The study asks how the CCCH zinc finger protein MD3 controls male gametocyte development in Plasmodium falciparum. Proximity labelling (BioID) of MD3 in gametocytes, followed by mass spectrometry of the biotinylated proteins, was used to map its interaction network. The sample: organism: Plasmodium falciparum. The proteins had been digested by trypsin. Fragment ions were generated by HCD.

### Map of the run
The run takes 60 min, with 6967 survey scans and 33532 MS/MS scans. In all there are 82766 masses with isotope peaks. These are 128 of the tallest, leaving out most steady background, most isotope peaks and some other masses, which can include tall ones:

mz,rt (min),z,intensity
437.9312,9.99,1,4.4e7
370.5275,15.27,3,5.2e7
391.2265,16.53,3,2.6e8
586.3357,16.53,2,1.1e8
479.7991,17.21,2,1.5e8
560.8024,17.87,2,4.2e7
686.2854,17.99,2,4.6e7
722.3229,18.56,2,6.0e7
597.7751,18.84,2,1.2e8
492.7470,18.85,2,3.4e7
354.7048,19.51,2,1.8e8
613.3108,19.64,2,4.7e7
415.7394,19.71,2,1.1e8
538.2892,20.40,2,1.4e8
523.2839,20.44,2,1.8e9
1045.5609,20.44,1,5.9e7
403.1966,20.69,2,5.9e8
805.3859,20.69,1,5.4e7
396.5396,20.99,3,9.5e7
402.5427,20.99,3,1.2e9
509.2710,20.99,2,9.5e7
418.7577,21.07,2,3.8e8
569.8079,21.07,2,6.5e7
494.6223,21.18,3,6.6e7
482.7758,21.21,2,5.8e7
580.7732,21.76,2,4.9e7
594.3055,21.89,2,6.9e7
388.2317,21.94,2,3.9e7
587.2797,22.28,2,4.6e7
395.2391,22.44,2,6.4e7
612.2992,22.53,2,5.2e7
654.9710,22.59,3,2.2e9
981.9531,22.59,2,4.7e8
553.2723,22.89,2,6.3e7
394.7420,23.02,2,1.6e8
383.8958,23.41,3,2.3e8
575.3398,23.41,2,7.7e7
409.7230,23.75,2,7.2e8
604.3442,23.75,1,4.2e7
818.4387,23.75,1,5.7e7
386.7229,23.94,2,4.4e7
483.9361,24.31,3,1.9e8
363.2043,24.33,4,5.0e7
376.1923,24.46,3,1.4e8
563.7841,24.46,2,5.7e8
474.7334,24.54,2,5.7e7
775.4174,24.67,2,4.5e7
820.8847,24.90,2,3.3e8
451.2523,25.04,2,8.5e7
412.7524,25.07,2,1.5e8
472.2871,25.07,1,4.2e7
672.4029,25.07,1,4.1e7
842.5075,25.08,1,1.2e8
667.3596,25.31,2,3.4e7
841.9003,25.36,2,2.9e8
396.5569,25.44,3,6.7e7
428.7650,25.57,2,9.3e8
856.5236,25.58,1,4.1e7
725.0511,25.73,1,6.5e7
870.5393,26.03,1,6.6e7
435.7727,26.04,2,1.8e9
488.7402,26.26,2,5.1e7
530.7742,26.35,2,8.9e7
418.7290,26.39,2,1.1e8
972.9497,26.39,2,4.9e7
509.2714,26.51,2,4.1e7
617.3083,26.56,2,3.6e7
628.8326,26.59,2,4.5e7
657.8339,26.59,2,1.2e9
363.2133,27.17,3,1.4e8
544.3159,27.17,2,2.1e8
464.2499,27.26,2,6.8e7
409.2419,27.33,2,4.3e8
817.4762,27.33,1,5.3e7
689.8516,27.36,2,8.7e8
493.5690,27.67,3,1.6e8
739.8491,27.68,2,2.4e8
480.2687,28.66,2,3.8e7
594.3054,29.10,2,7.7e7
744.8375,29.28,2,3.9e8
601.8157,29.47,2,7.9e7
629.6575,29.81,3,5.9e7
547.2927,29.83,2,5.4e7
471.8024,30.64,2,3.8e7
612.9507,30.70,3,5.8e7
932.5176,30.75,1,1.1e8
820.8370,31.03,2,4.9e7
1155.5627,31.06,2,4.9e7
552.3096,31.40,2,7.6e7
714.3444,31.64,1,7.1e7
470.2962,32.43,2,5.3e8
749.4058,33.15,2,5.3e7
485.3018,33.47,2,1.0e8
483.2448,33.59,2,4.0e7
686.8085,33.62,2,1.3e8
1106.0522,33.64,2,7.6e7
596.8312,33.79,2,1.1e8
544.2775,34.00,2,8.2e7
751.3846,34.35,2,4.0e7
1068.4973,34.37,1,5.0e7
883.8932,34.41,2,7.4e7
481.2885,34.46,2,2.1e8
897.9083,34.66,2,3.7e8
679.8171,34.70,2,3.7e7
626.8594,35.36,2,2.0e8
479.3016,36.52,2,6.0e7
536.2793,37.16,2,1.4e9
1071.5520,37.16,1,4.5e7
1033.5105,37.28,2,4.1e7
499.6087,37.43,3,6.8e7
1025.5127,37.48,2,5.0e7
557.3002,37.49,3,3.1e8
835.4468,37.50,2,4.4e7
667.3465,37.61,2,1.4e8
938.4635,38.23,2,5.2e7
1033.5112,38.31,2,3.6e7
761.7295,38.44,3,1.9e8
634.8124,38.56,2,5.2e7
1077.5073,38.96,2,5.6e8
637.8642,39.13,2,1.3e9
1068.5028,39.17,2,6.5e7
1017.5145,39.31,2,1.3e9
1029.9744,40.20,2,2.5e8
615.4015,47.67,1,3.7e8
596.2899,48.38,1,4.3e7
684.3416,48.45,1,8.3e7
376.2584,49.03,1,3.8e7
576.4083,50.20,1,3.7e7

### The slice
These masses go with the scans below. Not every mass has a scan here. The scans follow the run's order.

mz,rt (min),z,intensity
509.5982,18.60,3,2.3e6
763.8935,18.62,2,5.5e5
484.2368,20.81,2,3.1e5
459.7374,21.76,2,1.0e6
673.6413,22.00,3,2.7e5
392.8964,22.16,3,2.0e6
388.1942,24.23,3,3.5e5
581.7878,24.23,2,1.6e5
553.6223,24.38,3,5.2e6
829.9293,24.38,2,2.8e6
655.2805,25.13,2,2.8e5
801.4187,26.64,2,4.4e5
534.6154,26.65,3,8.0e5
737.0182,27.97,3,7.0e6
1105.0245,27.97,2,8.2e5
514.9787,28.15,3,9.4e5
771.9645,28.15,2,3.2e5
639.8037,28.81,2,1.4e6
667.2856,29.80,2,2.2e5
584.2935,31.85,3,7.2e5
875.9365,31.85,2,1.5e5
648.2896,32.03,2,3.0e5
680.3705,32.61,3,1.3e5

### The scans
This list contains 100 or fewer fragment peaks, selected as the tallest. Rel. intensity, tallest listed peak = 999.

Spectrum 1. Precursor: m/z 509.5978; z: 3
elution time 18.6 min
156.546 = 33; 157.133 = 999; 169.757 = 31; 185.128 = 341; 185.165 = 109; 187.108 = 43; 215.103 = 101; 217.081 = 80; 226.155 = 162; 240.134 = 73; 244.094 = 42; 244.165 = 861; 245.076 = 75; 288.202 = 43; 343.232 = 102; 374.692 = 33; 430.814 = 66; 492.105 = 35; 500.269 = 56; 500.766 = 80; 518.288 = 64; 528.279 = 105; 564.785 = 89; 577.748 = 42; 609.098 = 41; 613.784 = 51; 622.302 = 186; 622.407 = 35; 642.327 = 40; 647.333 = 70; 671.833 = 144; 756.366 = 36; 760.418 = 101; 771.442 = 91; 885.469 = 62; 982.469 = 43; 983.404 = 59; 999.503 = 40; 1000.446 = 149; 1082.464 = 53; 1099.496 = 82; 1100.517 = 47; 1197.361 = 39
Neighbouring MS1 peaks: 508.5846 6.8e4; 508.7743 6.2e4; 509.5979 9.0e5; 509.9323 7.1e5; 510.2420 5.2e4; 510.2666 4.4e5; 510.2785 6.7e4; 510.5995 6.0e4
ID: ALVDENNGENKVPK (near certain)
Fragment assignments:
157.133,a_2
185.128,b_2
187.108,internal VD-CO
215.103,internal VD
217.081,internal DE-CO
226.155,y_2-H2O
244.094,internal EN
244.165,y_2
245.076,internal DE
343.232,y_3
500.269,y_9^2
564.785,y_10^2
613.784,y_11-NH3^2
622.302,y_11^2
642.327,b_12^2
671.833,y_12^2
756.366,b_7
771.442,y_7
885.469,y_8
999.503,y_9

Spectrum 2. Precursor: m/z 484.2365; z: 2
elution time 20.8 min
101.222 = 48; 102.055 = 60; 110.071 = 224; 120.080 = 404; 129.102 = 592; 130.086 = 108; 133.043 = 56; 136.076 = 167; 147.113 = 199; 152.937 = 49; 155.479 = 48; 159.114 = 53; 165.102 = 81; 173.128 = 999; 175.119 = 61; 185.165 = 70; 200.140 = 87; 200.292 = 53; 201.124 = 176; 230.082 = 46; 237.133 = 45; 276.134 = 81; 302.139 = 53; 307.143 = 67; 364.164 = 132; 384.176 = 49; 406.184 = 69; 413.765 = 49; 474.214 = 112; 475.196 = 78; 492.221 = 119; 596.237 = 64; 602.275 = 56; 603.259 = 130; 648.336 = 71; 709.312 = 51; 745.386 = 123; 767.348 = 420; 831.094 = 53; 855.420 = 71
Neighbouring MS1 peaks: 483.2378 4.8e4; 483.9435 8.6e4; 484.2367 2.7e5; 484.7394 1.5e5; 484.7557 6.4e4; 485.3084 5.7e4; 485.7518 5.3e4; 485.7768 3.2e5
ID: SIFQQGC[Carbamidomethyl]K (near certain)
Fragment assignments:
120.080,Imm-F
129.102,y_1-H2O
130.086,y_1-NH3
133.043,Imm-C(cam)
147.113,y_1
173.128,a_2
201.124,b_2
276.134,internal FQ
307.143,y_2
364.164,y_3
384.176,y_6^2
474.214,y_4-H2O
475.196,y_4-NH3
492.221,y_4
603.259,y_5-NH3
767.348,y_6

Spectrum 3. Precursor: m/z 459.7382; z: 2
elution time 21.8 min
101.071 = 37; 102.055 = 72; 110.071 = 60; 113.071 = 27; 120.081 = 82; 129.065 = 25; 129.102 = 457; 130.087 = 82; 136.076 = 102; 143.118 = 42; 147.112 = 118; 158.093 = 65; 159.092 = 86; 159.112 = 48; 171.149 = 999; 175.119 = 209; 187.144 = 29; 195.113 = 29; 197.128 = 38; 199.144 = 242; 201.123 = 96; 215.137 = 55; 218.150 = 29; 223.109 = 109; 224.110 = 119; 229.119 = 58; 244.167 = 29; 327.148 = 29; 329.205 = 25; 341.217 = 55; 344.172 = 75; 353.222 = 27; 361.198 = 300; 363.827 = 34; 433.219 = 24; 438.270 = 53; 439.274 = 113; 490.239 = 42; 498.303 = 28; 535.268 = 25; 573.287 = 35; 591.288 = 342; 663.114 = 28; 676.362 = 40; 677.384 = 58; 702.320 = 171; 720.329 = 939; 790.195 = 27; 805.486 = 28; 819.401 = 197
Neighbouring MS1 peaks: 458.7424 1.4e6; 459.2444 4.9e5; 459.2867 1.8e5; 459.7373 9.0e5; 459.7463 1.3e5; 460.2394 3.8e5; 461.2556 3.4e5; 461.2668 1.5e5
ID: VVEWTER (likely)
Fragment assignments:
102.055,Imm-E
158.093,y_1-NH3
159.092,Imm-W
171.149,a_2
175.119,y_1
199.144,b_2
201.123,internal VE-CO
229.119,internal VE
591.288,y_4
702.320,y_5-H2O
720.329,y_5
819.401,y_6

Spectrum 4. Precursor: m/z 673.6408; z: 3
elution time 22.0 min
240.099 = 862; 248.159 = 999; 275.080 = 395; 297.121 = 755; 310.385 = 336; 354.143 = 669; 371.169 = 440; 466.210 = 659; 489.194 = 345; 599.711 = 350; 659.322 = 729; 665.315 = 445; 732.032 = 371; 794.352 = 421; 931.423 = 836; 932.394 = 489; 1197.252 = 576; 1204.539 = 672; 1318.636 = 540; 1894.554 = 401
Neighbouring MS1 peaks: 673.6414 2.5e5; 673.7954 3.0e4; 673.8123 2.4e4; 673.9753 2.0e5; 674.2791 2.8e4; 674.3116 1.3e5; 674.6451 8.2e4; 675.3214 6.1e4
ID: EQGGC[Carbamidomethyl]GIISSVHETSNDTK (very likely)
Fragment assignments:
240.099,b_2-H2O
248.159,y_2
275.080,internal GGC[Carbamidomethyl]
297.121,b_3-H2O
354.143,b_4-H2O
466.210,y_8^2
659.322,y_12^2
665.315,y_6
794.352,y_7
931.423,y_8
1204.539,y_11

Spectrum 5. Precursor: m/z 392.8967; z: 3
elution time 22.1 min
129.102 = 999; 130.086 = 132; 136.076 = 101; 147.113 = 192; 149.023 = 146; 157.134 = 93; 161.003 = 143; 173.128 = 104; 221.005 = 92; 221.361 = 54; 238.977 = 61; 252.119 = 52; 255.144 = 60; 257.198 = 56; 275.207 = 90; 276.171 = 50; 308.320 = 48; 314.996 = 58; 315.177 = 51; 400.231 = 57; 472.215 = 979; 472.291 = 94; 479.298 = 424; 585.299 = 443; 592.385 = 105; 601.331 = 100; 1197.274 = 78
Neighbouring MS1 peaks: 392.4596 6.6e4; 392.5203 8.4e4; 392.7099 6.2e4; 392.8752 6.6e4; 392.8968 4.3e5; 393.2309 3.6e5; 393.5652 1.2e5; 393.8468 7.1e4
ID: ERADIIGFKK (near certain)
Fragment assignments:
129.102,y_1-H2O
130.086,y_1-NH3
147.113,y_1
257.198,y_2-H2O
275.207,y_2
276.171,internal FK
472.215,b_4
479.298,y_4
585.299,b_5
592.385,y_5

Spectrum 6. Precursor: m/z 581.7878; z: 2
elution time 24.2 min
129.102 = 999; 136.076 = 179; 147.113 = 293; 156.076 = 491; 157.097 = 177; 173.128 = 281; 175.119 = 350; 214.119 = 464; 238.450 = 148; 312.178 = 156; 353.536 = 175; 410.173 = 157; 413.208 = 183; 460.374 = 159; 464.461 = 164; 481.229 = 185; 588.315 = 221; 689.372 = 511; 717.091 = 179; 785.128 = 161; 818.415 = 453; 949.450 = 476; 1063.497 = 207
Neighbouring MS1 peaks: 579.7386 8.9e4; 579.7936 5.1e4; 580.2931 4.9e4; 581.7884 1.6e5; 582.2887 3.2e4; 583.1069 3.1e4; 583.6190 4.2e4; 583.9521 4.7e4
ID: VNMETYIHR (near certain)
Fragment assignments:
136.076,Imm-Y
175.119,y_1
214.119,b_2
312.178,y_2
689.372,y_5
818.415,y_6
949.450,y_7
1063.497,y_8

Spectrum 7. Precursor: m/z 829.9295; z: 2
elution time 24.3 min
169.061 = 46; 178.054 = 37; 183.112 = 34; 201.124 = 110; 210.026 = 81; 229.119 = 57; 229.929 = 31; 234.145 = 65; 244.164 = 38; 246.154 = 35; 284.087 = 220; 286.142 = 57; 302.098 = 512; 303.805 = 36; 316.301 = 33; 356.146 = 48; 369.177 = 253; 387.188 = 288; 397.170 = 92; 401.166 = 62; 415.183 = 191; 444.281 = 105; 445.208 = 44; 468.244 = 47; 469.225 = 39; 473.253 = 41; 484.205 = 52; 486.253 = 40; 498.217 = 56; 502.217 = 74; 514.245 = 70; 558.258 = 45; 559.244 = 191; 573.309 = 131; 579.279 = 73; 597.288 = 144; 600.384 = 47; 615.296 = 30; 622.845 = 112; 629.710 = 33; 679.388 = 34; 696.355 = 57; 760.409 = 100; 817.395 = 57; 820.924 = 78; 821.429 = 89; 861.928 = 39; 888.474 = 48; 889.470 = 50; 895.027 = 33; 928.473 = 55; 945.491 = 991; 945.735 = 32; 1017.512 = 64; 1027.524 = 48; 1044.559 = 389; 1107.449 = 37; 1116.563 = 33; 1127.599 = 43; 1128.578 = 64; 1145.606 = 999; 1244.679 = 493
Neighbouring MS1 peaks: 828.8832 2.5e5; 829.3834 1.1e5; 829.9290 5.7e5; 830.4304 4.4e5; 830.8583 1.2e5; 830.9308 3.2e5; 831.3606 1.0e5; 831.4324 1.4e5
ID: EGDIVTVGQC[Carbamidomethyl]RPLSK (near certain)
Fragment assignments:
169.061,b_2-H2O
183.112,internal VT-H2O
201.124,internal VT
229.119,internal DI
234.145,y_2
284.087,b_3-H2O
286.142,internal GDI
302.098,b_3
387.188,a_4
397.170,b_4-H2O
415.183,b_4
444.281,y_4
473.253,y_8^2
486.253,a_5
502.217,internal GQC[Carbamidomethyl]R
514.245,b_5
573.309,y_10^2
597.288,b_6-H2O
600.384,y_5
615.296,b_6
622.845,y_11^2
679.388,y_12^2
696.355,b_7-H2O
760.409,y_6
820.924,precursor-H2O^2
821.429,precursor-NH3^2
888.474,y_7
889.470,y_7+i
928.473,y_8-NH3
945.491,y_8
1027.524,y_9-NH3
1044.559,y_9
1127.599,y_10-H2O
1128.578,y_10-NH3
1145.606,y_10
1244.679,y_11

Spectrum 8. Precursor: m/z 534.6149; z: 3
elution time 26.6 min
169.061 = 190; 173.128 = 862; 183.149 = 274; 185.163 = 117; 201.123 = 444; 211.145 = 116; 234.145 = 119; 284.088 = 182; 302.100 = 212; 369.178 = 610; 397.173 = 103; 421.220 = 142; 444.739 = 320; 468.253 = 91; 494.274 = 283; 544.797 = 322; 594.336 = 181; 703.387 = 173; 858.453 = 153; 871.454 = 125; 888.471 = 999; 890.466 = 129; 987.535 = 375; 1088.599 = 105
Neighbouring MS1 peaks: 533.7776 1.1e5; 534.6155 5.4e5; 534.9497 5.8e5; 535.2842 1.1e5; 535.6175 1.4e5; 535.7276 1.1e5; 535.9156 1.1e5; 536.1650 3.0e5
Against scan 7, the neutral mass is about 57.02 Da lighter. Recurring here: scan 7's b_3 and y_2. Moved by the same mass, divided by the ion's charge: that scan's y_6 to 703.387, y_8 to 888.471, y_8^2 to 444.739, y_9 to 987.535, y_10 to 1088.599.
ID: EGDIVTVGQCRPLSK (near certain)
Fragment assignments:
169.061,b_2-H2O
173.128,internal VT-CO
183.149,internal PL-CO
201.123,internal VT
211.145,internal PL
234.145,y_2
284.088,b_3-H2O
302.100,b_3
397.173,b_4-H2O
444.739,y_8^2
494.274,y_9^2
544.797,y_10^2
594.336,y_11^2
703.387,y_6
871.454,y_8-NH3
888.471,y_8
987.535,y_9
1088.599,y_10

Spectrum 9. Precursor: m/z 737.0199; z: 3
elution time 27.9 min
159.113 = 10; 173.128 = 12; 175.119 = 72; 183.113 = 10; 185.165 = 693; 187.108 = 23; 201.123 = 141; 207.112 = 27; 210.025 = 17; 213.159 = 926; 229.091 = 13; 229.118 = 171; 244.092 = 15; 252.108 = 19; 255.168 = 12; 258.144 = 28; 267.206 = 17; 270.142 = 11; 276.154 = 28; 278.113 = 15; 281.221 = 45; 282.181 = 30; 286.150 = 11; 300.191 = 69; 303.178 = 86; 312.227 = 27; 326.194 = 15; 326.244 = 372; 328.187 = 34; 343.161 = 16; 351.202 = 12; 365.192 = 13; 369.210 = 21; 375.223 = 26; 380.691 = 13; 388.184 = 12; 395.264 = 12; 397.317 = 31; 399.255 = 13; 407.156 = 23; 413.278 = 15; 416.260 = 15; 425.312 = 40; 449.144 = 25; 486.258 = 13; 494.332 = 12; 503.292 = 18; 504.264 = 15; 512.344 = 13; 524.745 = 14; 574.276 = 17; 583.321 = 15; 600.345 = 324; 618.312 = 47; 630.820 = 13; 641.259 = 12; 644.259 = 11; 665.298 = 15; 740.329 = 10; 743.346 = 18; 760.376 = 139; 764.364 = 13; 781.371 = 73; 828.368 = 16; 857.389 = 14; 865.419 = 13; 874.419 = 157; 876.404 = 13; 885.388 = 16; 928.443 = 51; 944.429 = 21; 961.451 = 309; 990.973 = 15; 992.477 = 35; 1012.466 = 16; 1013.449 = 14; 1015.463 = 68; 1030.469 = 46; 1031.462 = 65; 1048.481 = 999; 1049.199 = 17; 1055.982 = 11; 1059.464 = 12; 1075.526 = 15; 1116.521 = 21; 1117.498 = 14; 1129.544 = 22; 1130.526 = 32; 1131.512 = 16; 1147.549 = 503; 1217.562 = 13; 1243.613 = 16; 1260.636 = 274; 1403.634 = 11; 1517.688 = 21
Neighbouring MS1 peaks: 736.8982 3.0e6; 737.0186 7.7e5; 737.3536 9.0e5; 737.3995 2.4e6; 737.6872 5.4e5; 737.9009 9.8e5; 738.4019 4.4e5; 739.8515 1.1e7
ID: VEVLNHNGETTSFYNEVEK (very likely)
Fragment assignments:
201.123,a_2
229.118,b_2
258.144,y_2-H2O
276.154,y_2
300.191,a_3
328.187,b_3
375.223,y_3
486.258,y_4-H2O
504.264,y_4
618.312,y_5
665.298,y_11-NH3^2
781.371,y_6
928.443,y_7
990.973,y_17^2
992.477,b_9
1015.463,y_8
1075.526,b_10-H2O
1116.521,y_9
1217.562,y_10
1403.634,y_12
1517.688,y_13
Likely interfering peptide: LVIVSSNC[Carbamidomethyl]PSIQR (2+), giving y_1 175.119, b_2 213.159, y_2 303.178, b_3 326.244, y_3 416.260, b_4 425.312, y_4 503.292, b_5 512.344, y_5 600.345, y_6 760.376, y_7 874.419, y_8 961.451, y_9 1048.481, y_10 1147.549, y_11 1260.636

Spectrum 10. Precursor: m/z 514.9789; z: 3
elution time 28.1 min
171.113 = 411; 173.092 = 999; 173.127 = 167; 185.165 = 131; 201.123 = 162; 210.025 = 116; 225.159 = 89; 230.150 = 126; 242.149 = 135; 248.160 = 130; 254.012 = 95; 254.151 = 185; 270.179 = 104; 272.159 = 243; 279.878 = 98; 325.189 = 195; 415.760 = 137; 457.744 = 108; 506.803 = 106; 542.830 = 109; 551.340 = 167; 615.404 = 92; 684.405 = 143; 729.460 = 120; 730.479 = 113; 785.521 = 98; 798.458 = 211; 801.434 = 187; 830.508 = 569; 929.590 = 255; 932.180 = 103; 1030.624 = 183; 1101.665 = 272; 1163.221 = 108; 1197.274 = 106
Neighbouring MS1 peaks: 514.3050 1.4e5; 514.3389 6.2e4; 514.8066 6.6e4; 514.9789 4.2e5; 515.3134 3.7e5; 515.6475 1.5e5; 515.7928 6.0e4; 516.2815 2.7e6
ID: TAVAVATVTNGKGLIK (very likely)
Fragment assignments:
171.113,internal AV
173.092,b_2
173.127,internal TV-CO
201.123,internal TV
242.149,internal AVA
254.151,b_3-H2O
270.179,internal VAV
272.159,b_3
325.189,b_4-H2O
415.760,y_8^2
506.803,y_10-H2O^2
542.830,y_11-NH3^2
551.340,y_11^2
729.460,y_7
830.508,y_8
929.590,y_9
1030.624,y_10
1101.665,y_11

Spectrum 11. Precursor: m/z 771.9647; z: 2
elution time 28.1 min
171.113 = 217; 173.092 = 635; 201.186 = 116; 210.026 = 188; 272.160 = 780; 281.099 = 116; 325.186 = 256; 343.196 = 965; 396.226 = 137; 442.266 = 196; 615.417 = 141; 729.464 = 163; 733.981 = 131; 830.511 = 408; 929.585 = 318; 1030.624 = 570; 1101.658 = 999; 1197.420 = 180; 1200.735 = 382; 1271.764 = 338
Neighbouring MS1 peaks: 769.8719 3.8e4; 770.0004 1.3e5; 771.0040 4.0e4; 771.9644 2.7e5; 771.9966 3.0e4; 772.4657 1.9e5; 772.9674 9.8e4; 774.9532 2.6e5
Same neutral mass as scan 10, in a different charge state and at about the same time. Recurring here: that scan's b_2, b_3, y_7, y_8, y_9, y_10 and y_11.
ID: TAVAVATVTNGKGLIK (near certain)
Fragment assignments:
171.113,internal AV
173.092,b_2
272.160,b_3
325.186,b_4-H2O
343.196,b_4
442.266,b_5
615.417,y_6
729.464,y_7
830.511,y_8
929.585,y_9
1030.624,y_10
1101.658,y_11
1200.735,y_12
1271.764,y_13

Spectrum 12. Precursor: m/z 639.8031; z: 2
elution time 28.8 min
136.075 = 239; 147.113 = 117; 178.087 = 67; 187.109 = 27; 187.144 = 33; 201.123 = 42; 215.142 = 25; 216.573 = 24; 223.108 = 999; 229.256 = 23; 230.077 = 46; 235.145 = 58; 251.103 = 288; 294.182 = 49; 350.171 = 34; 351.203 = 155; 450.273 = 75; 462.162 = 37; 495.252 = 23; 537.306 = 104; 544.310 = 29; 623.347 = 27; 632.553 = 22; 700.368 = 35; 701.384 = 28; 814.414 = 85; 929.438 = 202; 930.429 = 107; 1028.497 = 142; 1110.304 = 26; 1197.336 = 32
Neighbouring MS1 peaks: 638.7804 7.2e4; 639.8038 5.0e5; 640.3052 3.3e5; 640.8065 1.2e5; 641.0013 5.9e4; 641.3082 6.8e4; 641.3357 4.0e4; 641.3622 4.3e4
ID: SYVDNYSVGFK (near certain)
Fragment assignments:
136.075,Imm-Y
147.113,y_1
187.109,internal SV
223.108,a_2
230.077,internal DN
251.103,b_2
294.182,y_2
350.171,b_3
351.203,y_3
450.273,y_4
537.306,y_5
700.368,y_6
814.414,y_7
929.438,y_8
1028.497,y_9

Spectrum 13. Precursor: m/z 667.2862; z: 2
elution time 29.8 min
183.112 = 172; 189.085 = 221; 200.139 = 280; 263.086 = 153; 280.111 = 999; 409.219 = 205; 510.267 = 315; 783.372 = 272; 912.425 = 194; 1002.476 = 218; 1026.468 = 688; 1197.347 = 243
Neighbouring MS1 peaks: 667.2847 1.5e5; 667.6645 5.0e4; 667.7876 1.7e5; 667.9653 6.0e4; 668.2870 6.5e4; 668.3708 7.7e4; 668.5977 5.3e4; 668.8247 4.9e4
ID: C[Carbamidomethyl]FNEC[Carbamidomethyl]ITSFR (near certain)
Fragment assignments:
189.085,internal TS
280.111,a_2
409.219,y_3
510.267,y_4
912.425,y_7
1026.468,y_8

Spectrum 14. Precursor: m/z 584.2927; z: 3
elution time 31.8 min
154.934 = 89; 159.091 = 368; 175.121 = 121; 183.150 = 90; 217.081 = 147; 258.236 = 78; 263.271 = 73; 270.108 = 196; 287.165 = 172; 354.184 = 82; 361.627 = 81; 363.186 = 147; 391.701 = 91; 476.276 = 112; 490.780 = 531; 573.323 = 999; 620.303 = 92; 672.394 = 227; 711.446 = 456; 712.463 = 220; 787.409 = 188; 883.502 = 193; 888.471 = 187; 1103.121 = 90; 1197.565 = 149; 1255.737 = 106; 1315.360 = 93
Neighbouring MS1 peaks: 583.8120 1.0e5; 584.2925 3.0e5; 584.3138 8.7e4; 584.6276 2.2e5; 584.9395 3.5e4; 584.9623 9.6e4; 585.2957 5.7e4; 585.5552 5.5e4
ID: ENKFTGWTDVPLSEK (near certain)
Fragment assignments:
159.091,Imm-W
217.081,internal TD
287.165,y_5^2
354.184,b_3-H2O
363.186,y_3
476.276,y_4
573.323,y_5
620.303,b_5
672.394,y_6
787.409,y_7
888.471,y_8

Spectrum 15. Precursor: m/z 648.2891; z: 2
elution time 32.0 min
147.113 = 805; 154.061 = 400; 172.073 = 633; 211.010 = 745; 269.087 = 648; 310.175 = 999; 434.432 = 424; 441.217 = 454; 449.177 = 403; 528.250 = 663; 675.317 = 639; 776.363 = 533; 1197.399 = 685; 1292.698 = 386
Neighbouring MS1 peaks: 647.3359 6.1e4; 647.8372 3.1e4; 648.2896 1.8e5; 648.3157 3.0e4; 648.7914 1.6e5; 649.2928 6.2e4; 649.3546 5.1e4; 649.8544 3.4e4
ID: NGNSFTFSMYK (near certain)
Fragment assignments:
147.113,y_1
154.061,b_2-H2O
172.073,b_2
269.087,b_3-NH3
310.175,y_2
441.217,y_3
528.250,y_4
675.317,y_5
776.363,y_6

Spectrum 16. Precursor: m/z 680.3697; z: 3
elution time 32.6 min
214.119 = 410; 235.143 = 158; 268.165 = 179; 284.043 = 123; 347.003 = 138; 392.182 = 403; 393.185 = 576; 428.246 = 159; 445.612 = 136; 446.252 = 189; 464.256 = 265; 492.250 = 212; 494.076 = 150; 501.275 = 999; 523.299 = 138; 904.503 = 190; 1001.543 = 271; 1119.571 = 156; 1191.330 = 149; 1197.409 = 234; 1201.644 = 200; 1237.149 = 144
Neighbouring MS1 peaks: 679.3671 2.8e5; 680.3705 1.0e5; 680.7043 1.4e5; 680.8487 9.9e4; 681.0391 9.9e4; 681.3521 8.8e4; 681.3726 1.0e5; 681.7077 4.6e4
ID: none found

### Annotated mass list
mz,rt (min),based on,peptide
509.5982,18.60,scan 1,ALVDENNGENKVPK
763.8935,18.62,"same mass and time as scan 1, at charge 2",ALVDENNGENKVPK
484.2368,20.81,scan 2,SIFQQGC[Carbamidomethyl]K
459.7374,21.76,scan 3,VVEWTER (uncertain)
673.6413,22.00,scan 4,EQGGC[Carbamidomethyl]GIISSVHETSNDTK
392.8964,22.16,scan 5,ERADIIGFKK
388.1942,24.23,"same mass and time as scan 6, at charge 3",VNMETYIHR
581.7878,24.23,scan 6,VNMETYIHR
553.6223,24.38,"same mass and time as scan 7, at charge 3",EGDIVTVGQC[Carbamidomethyl]RPLSK
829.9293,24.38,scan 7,EGDIVTVGQC[Carbamidomethyl]RPLSK
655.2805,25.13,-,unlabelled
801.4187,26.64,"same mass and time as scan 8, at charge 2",EGDIVTVGQCRPLSK
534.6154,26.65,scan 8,EGDIVTVGQCRPLSK
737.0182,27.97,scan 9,VEVLNHNGETTSFYNEVEK
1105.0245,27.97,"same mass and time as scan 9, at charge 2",VEVLNHNGETTSFYNEVEK
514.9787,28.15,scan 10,TAVAVATVTNGKGLIK
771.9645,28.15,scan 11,TAVAVATVTNGKGLIK
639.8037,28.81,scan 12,SYVDNYSVGFK
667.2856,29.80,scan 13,C[Carbamidomethyl]FNEC[Carbamidomethyl]ITSFR
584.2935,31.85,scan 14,ENKFTGWTDVPLSEK
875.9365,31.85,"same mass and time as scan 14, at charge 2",ENKFTGWTDVPLSEK
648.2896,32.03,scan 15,NGNSFTFSMYK
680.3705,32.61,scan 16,unlabelled